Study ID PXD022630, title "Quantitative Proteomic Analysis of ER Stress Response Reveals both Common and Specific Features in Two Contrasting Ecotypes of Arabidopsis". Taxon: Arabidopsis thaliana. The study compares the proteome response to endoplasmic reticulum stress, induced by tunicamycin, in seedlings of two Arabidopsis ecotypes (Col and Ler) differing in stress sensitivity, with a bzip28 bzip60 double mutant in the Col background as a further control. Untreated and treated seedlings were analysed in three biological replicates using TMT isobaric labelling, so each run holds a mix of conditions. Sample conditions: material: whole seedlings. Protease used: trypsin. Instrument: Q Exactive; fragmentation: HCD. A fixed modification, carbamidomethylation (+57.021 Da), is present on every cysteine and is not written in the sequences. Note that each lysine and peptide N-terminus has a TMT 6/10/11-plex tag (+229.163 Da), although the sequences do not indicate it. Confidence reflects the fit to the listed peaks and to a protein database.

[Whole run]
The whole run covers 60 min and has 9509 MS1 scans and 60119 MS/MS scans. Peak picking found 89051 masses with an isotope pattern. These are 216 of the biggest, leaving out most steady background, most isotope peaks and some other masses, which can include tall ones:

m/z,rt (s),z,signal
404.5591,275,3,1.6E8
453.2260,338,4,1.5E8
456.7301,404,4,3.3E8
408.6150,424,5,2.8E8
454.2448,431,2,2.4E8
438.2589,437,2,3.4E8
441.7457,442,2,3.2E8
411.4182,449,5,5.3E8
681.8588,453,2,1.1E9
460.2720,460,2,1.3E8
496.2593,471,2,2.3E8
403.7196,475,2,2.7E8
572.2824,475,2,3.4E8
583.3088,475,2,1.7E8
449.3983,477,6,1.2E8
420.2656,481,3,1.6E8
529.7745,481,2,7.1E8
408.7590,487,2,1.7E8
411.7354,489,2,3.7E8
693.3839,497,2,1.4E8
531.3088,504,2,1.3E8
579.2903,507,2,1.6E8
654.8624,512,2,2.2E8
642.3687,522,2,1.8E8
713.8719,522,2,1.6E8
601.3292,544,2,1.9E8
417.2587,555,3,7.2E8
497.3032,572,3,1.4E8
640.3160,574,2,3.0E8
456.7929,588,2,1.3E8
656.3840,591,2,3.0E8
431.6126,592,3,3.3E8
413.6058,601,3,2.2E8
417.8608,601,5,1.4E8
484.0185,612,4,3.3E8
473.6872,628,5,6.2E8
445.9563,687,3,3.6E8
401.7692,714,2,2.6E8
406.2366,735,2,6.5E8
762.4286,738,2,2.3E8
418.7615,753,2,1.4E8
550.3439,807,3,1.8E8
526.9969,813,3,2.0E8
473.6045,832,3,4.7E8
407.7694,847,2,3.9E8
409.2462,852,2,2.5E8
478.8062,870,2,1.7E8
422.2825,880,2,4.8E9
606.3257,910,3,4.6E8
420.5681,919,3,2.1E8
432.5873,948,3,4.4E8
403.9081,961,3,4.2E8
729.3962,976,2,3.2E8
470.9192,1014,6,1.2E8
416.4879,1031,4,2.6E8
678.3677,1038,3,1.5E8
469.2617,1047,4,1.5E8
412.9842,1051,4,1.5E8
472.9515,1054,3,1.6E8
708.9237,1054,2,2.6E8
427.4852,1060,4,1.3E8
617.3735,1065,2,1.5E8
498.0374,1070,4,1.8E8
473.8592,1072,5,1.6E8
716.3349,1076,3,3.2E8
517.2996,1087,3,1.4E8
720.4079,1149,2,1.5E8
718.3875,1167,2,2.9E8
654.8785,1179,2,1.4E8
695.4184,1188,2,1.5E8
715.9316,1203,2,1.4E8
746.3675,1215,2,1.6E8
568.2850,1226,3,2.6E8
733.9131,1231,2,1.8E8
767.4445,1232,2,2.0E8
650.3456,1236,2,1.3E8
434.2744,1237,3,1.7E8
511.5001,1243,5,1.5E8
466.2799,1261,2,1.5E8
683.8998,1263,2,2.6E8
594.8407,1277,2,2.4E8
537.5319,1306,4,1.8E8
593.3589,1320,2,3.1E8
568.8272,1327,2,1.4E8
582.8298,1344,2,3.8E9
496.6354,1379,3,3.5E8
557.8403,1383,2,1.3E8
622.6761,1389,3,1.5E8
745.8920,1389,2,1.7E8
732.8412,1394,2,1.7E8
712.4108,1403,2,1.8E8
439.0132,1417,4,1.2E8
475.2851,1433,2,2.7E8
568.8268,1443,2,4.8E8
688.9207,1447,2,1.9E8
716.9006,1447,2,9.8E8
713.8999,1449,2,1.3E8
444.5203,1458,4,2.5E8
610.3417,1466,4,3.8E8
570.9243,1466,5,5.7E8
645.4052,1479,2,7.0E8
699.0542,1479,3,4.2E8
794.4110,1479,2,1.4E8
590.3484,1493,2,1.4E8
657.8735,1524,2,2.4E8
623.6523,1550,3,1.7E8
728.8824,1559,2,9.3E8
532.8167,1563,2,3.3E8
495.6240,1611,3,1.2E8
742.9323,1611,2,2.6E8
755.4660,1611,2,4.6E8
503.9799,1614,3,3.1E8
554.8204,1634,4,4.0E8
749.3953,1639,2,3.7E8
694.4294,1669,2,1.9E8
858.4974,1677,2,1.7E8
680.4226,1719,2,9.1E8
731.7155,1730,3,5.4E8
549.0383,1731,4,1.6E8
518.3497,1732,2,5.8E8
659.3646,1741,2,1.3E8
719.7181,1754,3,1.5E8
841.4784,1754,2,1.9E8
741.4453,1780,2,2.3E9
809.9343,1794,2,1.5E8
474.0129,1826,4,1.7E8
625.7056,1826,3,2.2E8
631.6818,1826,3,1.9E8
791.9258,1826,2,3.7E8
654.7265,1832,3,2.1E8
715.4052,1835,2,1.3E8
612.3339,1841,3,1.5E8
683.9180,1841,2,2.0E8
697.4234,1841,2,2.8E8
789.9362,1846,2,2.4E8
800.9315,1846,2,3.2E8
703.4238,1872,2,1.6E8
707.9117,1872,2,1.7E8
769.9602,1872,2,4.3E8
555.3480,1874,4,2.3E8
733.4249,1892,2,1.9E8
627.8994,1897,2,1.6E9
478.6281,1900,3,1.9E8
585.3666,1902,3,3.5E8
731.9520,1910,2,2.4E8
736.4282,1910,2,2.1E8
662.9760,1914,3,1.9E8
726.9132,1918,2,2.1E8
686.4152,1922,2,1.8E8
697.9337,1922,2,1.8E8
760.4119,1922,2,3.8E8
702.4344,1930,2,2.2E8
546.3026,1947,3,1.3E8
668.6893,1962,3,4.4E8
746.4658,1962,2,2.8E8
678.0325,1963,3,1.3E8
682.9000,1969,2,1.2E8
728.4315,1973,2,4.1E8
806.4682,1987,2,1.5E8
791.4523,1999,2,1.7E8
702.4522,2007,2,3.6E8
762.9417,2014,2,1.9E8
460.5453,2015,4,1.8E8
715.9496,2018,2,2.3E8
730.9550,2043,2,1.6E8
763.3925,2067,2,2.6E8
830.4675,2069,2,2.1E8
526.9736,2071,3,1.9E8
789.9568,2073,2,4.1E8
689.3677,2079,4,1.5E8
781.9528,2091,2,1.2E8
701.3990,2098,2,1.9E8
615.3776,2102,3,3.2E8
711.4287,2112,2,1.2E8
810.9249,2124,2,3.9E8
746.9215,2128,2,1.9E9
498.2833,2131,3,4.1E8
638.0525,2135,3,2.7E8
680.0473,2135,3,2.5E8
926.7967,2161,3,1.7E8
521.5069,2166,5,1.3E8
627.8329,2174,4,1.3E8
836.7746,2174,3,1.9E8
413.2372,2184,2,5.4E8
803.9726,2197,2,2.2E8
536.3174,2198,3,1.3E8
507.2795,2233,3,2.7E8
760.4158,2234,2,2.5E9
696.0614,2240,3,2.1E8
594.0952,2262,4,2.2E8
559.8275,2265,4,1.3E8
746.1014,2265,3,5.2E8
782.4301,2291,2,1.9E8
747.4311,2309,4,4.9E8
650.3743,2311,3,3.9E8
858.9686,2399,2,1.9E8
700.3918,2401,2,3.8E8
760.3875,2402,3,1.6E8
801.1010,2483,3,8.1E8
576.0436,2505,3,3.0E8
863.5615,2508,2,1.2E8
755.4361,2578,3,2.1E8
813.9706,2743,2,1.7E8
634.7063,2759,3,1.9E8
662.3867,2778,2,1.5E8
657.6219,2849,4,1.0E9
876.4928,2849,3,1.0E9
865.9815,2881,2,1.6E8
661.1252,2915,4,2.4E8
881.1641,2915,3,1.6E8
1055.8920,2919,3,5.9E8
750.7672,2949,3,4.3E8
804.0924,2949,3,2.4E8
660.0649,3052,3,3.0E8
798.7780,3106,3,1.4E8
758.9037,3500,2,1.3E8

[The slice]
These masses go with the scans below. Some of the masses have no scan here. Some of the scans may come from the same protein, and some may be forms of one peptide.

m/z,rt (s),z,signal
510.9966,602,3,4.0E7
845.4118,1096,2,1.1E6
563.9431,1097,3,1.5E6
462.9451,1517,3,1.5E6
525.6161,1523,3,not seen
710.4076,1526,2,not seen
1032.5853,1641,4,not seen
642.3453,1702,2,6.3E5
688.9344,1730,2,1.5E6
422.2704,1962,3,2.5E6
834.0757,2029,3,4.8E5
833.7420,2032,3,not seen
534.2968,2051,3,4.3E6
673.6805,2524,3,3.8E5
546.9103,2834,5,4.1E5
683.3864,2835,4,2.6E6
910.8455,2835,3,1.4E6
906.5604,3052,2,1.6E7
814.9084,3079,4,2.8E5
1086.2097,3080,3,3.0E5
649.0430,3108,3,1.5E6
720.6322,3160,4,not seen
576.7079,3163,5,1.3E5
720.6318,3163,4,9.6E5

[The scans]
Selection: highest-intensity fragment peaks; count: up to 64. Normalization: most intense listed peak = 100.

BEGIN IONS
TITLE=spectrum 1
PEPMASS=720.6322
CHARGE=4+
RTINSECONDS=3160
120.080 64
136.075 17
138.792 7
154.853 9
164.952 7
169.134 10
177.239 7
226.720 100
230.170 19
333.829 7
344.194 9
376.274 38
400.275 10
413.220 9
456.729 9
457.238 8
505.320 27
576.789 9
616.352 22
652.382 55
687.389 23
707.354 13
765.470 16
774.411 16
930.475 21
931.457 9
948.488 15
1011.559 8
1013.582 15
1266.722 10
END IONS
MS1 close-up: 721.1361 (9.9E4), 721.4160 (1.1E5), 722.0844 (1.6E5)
Proposed sequence: AVSEASSSFGAGYVAGPVTFIFEK - 90%
Annotated peaks:
y1	376.274
y2	505.320
y3	652.382
y4	765.470
y6	1013.582
y9	1266.722
b2	400.275
b4	616.352
b5	687.389
b6	774.411
b8	948.488
b8-H2O	930.475
imm(F)	120.080
imm(Y)	136.075
intact tag	230.170

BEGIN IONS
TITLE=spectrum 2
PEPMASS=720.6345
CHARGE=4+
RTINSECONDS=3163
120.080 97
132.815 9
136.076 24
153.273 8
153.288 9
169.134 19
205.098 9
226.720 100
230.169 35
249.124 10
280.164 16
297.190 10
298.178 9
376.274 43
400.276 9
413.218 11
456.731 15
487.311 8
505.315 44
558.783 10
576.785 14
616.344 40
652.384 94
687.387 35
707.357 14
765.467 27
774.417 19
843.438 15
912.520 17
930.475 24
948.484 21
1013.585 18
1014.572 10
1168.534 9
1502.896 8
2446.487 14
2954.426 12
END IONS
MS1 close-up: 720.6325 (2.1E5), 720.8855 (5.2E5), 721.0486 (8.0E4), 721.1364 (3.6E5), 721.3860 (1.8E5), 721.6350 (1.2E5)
Same precursor as scan 1 and at about the same time. The peaks in common include that scan's b5, b6, b8, y1, y2, y3, y4 and y6.
Proposed sequence: AVSEASSSFGAGYVAGPVTFIFEK - 99%
Annotated peaks:
y1	376.274
y2	505.315
y3	652.384
y4	765.467
y6	1013.585
b2	400.276
b3	487.311
b4	616.344
b5	687.387
b6	774.417
b8	948.484
b7-H2O	843.438
b8-H2O	930.475
internal-FG	205.098
internal-TF	249.124
internal-PVT-H2O	280.164
internal-PVT	298.178
imm(F)	120.080
imm(Y)	136.076
intact tag	230.169
y6 M+1	1014.572

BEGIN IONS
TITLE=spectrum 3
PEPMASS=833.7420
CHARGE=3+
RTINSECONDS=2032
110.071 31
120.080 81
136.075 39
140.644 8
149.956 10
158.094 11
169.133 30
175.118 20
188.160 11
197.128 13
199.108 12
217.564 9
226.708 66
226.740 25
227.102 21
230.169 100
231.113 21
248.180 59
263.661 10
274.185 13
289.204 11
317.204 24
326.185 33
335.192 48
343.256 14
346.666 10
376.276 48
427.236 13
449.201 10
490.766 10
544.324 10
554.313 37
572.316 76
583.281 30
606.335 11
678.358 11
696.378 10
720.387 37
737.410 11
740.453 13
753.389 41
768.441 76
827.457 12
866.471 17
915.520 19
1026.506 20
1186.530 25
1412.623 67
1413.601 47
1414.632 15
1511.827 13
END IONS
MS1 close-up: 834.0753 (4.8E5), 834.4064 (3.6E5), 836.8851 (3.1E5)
Proposed sequence: SPGTPVFTAPECCLGITYSGR - 99%
Annotated peaks:
y1	175.118
y5	583.281
y6	696.378
y7	753.389
y8	866.471
y9	1026.506
y10	1186.530
y12	1412.623
b1	317.204
b4	572.316
b6	768.441
b7	915.520
y1-NH3	158.094
y6-H2O	678.358
b4-H2O	554.313
a1	289.204
a4	544.324
a6	740.453
internal-PV-CO	169.133
internal-PV	197.128
internal-TP	199.108
internal-PE	227.102
imm(F)	120.080
imm(Y)	136.075
intact tag	230.169

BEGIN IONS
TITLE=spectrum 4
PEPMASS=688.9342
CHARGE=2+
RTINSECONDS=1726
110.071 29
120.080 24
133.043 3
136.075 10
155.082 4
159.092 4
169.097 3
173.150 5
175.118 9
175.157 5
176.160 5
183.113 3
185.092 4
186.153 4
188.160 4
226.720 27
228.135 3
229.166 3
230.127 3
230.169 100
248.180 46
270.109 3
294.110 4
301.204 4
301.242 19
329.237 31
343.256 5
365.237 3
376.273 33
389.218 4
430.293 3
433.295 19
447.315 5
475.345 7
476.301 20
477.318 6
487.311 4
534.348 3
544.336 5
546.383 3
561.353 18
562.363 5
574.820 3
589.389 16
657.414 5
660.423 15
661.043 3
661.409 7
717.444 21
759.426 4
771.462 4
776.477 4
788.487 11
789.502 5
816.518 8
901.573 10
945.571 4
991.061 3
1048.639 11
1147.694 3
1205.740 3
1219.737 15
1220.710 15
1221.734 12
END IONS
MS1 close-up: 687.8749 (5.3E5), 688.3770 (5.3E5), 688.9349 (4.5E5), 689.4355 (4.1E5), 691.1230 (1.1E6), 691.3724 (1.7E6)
Proposed sequence: VFLQVQGK - 99%
Annotated peaks:
y1	376.273
y2	433.295
y3	561.353
y4	660.423
y5	788.487
y6	901.573
y7	1048.639
b1	329.237
b2	476.301
b3	589.389
b4	717.444
b5	816.518
y3-NH3	544.336
y5-NH3	771.462
a1	301.242
internal-FLQ	389.218
imm(F)	120.080
intact tag	230.169
y3 M+1	562.363
y5 M+1	789.502

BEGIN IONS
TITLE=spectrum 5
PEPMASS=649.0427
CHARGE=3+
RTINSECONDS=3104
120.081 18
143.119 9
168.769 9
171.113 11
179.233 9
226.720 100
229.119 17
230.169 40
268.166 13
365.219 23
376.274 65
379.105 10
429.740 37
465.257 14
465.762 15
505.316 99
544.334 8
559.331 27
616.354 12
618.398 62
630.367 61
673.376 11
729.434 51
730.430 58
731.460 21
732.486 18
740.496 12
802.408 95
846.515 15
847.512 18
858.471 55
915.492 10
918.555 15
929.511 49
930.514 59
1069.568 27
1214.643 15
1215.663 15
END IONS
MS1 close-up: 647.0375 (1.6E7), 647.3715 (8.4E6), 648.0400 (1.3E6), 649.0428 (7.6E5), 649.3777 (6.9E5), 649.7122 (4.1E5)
Proposed sequence: TVEAVEAVADILEK - 99%
Annotated peaks:
y1	376.274
y2	505.316
y3	618.398
y5	846.515
y8(2+)	544.334
b3	559.331
b4	630.367
b5	729.434
b6	858.471
b7	929.511
b10	1214.643
internal-AV-CO	143.119
internal-AV	171.113
internal-VE	229.119
intact tag	230.169
b10 M+1	1215.663

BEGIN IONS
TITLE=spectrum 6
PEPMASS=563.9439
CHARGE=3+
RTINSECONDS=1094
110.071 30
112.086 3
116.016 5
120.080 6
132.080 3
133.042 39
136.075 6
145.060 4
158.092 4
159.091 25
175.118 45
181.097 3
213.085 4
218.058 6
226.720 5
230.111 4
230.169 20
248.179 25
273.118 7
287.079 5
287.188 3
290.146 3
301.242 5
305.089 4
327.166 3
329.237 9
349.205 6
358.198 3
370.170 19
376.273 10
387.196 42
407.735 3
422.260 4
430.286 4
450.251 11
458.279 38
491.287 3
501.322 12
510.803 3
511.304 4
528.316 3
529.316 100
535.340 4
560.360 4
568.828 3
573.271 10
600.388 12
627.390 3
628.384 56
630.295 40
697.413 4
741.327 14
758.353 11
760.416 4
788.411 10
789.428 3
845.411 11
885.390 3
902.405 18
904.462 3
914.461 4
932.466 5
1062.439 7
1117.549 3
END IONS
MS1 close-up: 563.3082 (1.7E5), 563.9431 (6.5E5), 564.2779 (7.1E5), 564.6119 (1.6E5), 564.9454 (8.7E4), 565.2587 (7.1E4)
Proposed sequence: VEAVCGSQGWPDR - 99%
Annotated peaks:
y1	175.118
y2	290.146
y3	387.196
y4	573.271
y5	630.295
y6	758.353
y8	902.405
y9	1062.439
b1	329.237
b2	458.279
b3	529.316
b4	628.384
b5	788.411
b7	932.466
b9	1117.549
y1-NH3	158.092
y2-NH3	273.118
y3-NH3	370.170
y6-NH3	741.327
b3-H2O	511.304
b7-H2O	914.461
a1	301.242
a2	430.286
a3	501.322
a4	600.388
a5	760.416
a7	904.462
precursor(2+)	845.411
internal-GS	145.060
internal-PD	213.085
internal-CG	218.058
internal-CGS-H2O	287.079
internal-CGS	305.089
imm(R-NH3)	112.086
imm(C(cam))	133.042
imm(W)	159.091
intact tag	230.169
b5 M+1	789.428

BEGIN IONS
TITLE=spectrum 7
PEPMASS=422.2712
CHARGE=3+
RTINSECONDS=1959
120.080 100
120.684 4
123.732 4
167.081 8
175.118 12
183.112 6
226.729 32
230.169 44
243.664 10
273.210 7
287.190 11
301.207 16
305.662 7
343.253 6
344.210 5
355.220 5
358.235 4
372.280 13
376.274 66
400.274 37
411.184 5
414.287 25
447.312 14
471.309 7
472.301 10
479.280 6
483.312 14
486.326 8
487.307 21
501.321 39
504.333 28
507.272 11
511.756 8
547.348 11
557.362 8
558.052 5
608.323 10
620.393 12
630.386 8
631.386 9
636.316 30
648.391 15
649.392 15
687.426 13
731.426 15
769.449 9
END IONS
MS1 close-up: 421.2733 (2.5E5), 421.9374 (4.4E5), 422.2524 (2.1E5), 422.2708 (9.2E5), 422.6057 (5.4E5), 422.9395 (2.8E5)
Proposed sequence: not identified

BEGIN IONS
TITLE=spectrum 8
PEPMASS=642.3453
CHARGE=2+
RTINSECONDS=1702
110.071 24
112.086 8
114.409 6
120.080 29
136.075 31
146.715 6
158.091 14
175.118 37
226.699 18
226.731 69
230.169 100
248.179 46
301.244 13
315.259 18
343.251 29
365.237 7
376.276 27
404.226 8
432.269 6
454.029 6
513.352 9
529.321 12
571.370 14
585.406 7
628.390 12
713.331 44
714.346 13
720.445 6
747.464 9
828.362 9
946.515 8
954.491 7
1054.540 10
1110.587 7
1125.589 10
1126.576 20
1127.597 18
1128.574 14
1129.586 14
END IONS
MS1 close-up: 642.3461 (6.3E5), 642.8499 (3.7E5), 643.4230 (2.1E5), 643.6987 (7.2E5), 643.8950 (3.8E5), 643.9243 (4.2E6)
Proposed sequence: LIDGFGNYR - 90%
Annotated peaks:
y1	175.118
y6	713.331
y7	828.362
b1	343.251
b3	571.370
b4	628.390
b7	946.515
y1-NH3	158.091
a1	315.259
imm(R-NH3)	112.086
imm(F)	120.080
imm(Y)	136.075
intact tag	230.169
y6 M+1	714.346

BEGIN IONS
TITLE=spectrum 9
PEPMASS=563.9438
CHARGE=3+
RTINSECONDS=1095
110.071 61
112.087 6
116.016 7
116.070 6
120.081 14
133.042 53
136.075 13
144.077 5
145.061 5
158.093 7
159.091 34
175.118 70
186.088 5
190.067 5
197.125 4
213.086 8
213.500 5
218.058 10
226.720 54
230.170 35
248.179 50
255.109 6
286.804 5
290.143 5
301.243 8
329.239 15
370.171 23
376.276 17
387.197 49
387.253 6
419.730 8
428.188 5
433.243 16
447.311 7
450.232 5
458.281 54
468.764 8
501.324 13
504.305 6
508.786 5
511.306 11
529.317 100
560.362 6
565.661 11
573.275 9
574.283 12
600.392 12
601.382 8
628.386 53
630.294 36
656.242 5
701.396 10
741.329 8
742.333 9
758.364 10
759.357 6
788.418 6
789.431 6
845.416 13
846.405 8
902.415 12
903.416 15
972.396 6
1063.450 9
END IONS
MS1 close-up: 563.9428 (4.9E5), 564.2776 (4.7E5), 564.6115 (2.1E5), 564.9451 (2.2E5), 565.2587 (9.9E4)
Same precursor as scan 6 and at about the same time. The peaks in common include scan 6's b5, y1, y2, y3, y4, y5, y6 and y8.
Proposed sequence: VEAVCGSQGWPDR - 99%
Annotated peaks:
y1	175.118
y2	290.143
y3	387.197
y4	573.275
y5	630.294
y6	758.364
y8	902.415
b1	329.239
b2	458.281
b3	529.317
b4	628.386
b5	788.418
y1-NH3	158.093
y3-NH3	370.171
y6-NH3	741.329
b3-H2O	511.306
a1	301.243
a3	501.324
a4	600.392
precursor(2+)	845.416
internal-GS	145.061
internal-QG	186.088
internal-CG-CO	190.067
internal-PD	213.086
internal-CG	218.058
imm(R-NH3)	112.087
imm(C(cam))	133.042
imm(W)	159.091
intact tag	230.170
y6 M+1	759.357
b5 M+1	789.431

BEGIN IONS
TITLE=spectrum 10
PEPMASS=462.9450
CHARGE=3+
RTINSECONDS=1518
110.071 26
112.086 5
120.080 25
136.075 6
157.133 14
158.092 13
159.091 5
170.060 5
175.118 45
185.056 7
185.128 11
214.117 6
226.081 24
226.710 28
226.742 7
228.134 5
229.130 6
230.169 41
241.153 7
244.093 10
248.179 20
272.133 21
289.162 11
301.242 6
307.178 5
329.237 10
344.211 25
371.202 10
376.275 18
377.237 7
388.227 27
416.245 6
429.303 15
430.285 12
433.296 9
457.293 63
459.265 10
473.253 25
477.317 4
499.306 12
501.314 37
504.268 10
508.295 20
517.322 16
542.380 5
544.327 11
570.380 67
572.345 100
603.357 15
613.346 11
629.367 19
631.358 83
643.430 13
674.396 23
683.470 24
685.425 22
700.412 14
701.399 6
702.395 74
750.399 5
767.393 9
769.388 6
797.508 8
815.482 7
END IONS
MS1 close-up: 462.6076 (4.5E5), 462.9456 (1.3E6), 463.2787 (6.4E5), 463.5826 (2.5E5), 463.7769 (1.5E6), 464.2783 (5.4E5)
Proposed sequence: VTSNALALVNR - 99%
Annotated peaks:
y1	175.118
y2	289.162
y3	388.227
y4	501.314
y5	572.345
y6	685.425
b1	329.237
b2	430.285
b3	517.322
b4	631.358
b5	702.395
b6	815.482
y1-NH3	158.092
y2-NH3	272.133
y3-NH3	371.202
b3-H2O	499.306
b4-H2O	613.346
a1	301.242
a4	603.357
a5	674.396
internal-AL-CO	157.133
internal-AL	185.128
internal-VN	214.117
imm(R-NH3)	112.086
intact tag	230.169

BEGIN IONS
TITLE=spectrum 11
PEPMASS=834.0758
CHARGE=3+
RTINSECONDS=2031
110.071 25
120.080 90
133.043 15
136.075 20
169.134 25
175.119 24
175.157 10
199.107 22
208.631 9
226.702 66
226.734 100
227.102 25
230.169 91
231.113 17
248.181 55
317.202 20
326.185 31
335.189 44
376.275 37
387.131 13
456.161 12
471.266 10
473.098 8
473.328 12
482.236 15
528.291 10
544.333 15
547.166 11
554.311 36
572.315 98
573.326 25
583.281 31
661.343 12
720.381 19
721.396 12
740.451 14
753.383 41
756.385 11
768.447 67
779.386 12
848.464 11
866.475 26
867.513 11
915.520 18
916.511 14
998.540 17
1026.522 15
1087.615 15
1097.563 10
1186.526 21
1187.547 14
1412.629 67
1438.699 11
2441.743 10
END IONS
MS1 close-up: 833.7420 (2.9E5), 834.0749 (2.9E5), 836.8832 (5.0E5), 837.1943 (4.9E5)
Proposed sequence: SPGTPVFTAPECCLGITYSGR at M+1 - 99%
Annotated peaks:
y1	175.119
y4	482.236
y5	583.281
y7	753.383
y8	866.475
y9	1026.522
y10	1186.526
y12	1412.629
b1	317.202
b3	471.266
b4	572.315
b6	768.447
b7	915.520
b9	1087.615
y8-H2O	848.464
b4-H2O	554.311
b8-H2O	998.540
a4	544.333
a6	740.451
internal-TP	199.107
internal-PE	227.102
internal-PEC	387.131
internal-PECC	547.166
imm(F)	120.080
imm(C(cam))	133.043
imm(Y)	136.075
intact tag	230.169
b4 M+1	573.326
b7 M+1	916.511
y10 M+1	1187.547

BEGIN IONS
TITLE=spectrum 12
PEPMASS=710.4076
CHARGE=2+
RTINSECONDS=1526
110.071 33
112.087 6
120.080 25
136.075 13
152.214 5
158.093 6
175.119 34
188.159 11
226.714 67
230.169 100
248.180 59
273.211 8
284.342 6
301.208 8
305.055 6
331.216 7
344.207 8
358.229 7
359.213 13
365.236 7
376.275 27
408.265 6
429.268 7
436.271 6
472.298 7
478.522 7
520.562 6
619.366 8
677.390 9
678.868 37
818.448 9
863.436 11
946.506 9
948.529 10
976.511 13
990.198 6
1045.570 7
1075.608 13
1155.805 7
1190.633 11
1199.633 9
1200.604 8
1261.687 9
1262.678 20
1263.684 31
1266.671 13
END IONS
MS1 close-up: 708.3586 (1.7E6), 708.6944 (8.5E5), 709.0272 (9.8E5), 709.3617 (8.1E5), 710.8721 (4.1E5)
Proposed sequence: EIFQAQVISR - 99%
Annotated peaks:
y1	175.119
y8	948.529
b1	359.213
b2	472.298
b3	619.366
y1-NH3	158.093
a1	331.216
imm(R-NH3)	112.087
imm(F)	120.080
intact tag	230.169

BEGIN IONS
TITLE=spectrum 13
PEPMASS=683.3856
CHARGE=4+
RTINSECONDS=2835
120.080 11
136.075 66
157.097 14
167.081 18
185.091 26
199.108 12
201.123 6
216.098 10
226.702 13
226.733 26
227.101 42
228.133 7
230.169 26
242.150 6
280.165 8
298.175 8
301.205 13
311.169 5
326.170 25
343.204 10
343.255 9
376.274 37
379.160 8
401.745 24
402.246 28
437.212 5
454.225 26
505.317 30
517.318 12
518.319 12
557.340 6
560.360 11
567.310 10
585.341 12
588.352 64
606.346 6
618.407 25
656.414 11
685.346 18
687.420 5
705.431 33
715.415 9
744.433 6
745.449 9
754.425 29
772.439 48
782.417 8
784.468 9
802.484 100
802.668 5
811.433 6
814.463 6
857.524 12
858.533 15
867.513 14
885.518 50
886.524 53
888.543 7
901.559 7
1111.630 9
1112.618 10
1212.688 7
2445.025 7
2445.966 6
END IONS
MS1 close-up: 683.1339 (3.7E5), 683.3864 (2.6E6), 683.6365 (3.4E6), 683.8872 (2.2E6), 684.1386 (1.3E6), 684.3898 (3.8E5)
Proposed sequence: LSSAPSLPEVQLSQYVPSLEK - 99%
Annotated peaks:
y1	376.274
y2	505.317
y3	618.407
y4	705.431
y5	802.484
y5(2+)	401.745
y6	901.559
b1	343.255
b3	517.318
b4	588.352
b6	772.439
b7	885.518
b9	1111.630
y4-H2O	687.420
y5-H2O	784.468
b6-H2O	754.425
b7-H2O	867.513
a4	560.360
a6	744.433
a7	857.524
internal-PS-CO	157.097
internal-PS-H2O	167.081
internal-PS	185.091
internal-PE-CO	199.108
internal-SL	201.123
internal-SQ	216.098
internal-PE	227.101
internal-VQ	228.133
internal-QL	242.150
internal-PSL-H2O	280.165
internal-PSL	298.175
internal-PEV	326.170
internal-SQY	379.160
internal-PEVQ	454.225
internal-PEVQL	567.310
imm(Y)	136.075
intact tag	230.169
b7 M+1	886.524
b9 M+1	1112.618

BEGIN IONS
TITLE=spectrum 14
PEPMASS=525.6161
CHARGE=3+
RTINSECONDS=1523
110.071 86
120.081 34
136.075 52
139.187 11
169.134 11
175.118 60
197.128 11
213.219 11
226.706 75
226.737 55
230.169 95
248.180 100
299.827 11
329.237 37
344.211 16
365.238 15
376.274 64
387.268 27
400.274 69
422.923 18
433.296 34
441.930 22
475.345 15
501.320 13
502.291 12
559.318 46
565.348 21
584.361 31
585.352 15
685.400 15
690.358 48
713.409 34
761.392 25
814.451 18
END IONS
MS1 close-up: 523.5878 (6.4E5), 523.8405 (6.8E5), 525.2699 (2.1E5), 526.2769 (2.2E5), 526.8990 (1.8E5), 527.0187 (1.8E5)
Proposed sequence: VAPSETAMGDVLR - 99%
Annotated peaks:
y1	175.118
y3	387.268
y4	502.291
y5	559.318
y6	690.358
y7	761.392
b1	329.237
b2	400.274
b4	584.361
b5	713.409
b6	814.451
a5	685.400
intact tag	230.169

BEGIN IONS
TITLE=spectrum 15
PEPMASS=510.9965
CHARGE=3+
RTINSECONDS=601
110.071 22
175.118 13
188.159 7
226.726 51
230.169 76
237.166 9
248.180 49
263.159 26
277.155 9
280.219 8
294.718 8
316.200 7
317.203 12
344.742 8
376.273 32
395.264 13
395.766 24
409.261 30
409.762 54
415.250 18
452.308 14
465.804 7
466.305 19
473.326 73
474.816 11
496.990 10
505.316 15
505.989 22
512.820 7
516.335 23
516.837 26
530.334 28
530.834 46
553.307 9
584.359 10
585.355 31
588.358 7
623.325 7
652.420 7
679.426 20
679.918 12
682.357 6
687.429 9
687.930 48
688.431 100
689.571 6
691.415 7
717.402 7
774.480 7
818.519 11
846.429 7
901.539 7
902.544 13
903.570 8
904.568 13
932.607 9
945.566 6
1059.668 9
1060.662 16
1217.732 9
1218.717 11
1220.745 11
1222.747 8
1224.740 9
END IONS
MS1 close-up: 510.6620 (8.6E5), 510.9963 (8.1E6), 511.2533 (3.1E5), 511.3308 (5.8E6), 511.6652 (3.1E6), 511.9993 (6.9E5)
Proposed sequence: KTELQPK - 99%
Annotated peaks:
y1	376.273
y2	473.326
y2(2+)	237.166
b2(2+)	344.742
b3(2+)	409.261
b4(2+)	465.804
y3-NH3	584.359
precursor-NH3(3+)	505.316
intact tag	230.169

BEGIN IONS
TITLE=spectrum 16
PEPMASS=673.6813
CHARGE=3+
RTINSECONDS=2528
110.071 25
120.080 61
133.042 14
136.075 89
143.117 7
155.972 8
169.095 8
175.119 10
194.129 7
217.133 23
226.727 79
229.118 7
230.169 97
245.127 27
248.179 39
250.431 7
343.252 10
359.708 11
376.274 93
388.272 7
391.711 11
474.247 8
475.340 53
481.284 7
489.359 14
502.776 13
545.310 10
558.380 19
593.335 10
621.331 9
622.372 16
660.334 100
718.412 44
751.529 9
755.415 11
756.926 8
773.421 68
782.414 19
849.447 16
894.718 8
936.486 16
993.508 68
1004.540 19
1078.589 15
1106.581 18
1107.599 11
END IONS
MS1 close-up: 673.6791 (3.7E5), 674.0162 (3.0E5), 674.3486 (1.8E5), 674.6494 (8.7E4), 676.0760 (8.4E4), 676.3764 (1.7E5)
Proposed sequence: SVEDIYGLMCM[+15.9949]VK - 99%
Annotated peaks:
y1	376.274
y2	475.340
y3	622.372
y4	782.414
y4(2+)	391.711
b3	545.310
b4	660.334
b5	773.421
b6	936.486
b7	993.508
b8	1106.581
y3-CH4SO	558.380
y4-CH4SO	718.412
y4-CH4SO(2+)	359.708
y5-CH4SO	849.447
b5-H2O	755.415
a2	388.272
a8	1078.589
internal-LM-CO	217.133
internal-VE	229.118
internal-LM	245.127
imm(C(cam))	133.042
imm(Y)	136.075
intact tag	230.169
b8 M+1	1107.599

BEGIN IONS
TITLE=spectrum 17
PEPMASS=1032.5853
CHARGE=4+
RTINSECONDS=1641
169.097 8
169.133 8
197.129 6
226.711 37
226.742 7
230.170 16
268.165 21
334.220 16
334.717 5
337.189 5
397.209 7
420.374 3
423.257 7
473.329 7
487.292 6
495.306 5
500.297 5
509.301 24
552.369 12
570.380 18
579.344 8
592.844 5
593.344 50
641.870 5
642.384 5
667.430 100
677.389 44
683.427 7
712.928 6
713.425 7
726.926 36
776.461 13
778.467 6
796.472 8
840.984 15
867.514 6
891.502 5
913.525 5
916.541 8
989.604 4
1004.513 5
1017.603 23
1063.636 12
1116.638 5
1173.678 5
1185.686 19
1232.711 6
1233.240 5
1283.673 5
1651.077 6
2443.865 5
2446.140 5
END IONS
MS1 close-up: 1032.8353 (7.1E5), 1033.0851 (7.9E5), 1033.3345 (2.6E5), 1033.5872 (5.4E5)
Proposed sequence: KEEATPAPAVVETPVKEPETTTAPVAEPPKP - 99%
Annotated peaks:
y2	473.329
y3	570.380
y4	667.430
y4(2+)	334.220
y5	796.472
y6	867.514
y8	1063.636
y18(2+)	1173.678
b3(2+)	423.257
b4	916.541
b5	1017.603
b5(2+)	509.301
b7	1185.686
b7(2+)	593.344
b8(2+)	641.870
b9(2+)	677.389
b10(2+)	726.926
b11(2+)	776.461
b12(2+)	840.984
b13(2+)	891.502
b17(2+)	1232.711
y3-H2O	552.369
y5-H2O	778.467
y9-H2O	1116.638
b5-H2O(2+)	500.297
a5	989.604
internal-PA	169.097
internal-PV-CO	169.133
internal-PV	197.129
internal-PAV	268.165
internal-PAPA	337.189
internal-PVAE	397.209
internal-PVKE	683.427
intact tag	230.170
y4(2+) M+1	334.717

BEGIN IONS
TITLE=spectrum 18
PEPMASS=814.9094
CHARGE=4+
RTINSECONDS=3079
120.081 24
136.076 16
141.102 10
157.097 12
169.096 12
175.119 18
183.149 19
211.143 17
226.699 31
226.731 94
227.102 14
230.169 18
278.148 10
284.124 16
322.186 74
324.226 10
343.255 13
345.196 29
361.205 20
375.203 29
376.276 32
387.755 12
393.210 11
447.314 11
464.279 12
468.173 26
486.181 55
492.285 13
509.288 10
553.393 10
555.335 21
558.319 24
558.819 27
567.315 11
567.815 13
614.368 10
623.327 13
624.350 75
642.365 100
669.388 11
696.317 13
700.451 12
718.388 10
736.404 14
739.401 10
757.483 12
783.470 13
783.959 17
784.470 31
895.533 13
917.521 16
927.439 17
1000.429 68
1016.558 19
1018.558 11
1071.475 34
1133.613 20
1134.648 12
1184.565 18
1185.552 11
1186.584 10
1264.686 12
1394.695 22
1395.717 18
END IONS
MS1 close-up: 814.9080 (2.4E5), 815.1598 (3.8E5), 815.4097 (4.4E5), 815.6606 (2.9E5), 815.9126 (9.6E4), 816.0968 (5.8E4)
Proposed sequence: DPLSPPPTVMIPADSDPLLAPSSYEDFR - 90%
Annotated peaks:
y1	175.119
y2	322.186
y8	1000.429
y9	1071.475
y10	1184.565
y12	1394.695
b1	345.196
b3	555.335
b4	642.365
b10	1264.686
b4-H2O	624.350
b8-H2O	1016.558
a4	614.368
internal-PAD	284.124
internal-PLL	324.226
internal-PPPT	393.210
internal-PADSD	486.181
internal-PLSPP	492.285
internal-PPPTVM	623.327
imm(F)	120.081
imm(Y)	136.076
intact tag	230.169
y10 M+1	1185.552
y12 M+1	1395.717

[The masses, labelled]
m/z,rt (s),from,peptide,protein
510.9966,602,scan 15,KTELQPK,PCAP1 (A0A178UWZ8)
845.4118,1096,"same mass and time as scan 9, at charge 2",VEAVCGSQGWPDR,RH22
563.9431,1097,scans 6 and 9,VEAVCGSQGWPDR,RH22
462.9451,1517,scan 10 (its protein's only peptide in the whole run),VTSNALALVNR,PME1 (A0A178V019) (rests on one peptide)
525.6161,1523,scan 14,VAPSETAMGDVLR,GRIK1
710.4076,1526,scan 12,EIFQAQVISR,TIF3A1
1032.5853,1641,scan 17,KEEATPAPAVVETPVKEPETTTAPVAEPPKP,PCAP1 (A0A178UWZ8)
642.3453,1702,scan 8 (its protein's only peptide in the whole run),LIDGFGNYR,PAP28 (rests on one peptide)
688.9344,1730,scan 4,VFLQVQGK,SNX2A
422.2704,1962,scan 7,not assigned,-
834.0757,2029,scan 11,SPGTPVFTAPECCLGITYSGR at M+1,GRIK1
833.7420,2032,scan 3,SPGTPVFTAPECCLGITYSGR,GRIK1
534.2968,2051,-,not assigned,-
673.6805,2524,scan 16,SVEDIYGLMCM[+15.9949]VK,TIF3A1
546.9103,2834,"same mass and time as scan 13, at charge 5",LSSAPSLPEVQLSQYVPSLEK,TIF3A1
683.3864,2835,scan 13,LSSAPSLPEVQLSQYVPSLEK,TIF3A1
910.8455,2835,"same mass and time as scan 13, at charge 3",LSSAPSLPEVQLSQYVPSLEK,TIF3A1
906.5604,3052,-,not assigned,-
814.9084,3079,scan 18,DPLSPPPTVMIPADSDPLLAPSSYEDFR,SNX2A
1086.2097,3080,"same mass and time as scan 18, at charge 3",DPLSPPPTVMIPADSDPLLAPSSYEDFR,SNX2A
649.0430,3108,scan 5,TVEAVEAVADILEK,RH22
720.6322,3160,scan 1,AVSEASSSFGAGYVAGPVTFIFEK,PCAP1 (A0A178UWZ8)
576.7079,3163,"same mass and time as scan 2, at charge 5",AVSEASSSFGAGYVAGPVTFIFEK,PCAP1 (A0A178UWZ8)
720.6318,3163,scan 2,AVSEASSSFGAGYVAGPVTFIFEK,PCAP1 (A0A178UWZ8)

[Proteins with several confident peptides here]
- Scans 1, 2, 15 and 17: 3 peptides of PCAP1 (AXX17_At4g23720, A0A178UWZ8). These scans cover residues 48-54, 102-125 and 194-224 of its 224 residues.
- Scans 3, 11 and 14: 2 peptides of Serine/threonine-protein kinase GRIK1 (GRIK1, Q93V58). These scans cover residues 149-161 and 274-294 of its 396 residues.
- Scans 4 and 18: 2 peptides of Sorting nexin 2A (SNX2A, Q8L5Z7). These scans cover residues 62-89 and 269-276 of its 587 residues.
- Scans 5, 6 and 9: 2 peptides of DEAD-box ATP-dependent RNA helicase 22 (RH22, Q944S1). These scans cover residues 196-208 and 433-446 of its 581 residues.
- Scans 12, 13 and 16: 3 peptides of Eukaryotic translation initiation factor 3 subunit A (TIF3A1, Q9LD55). These scans cover residues 253-265, 428-448 and 751-760 of its 987 residues.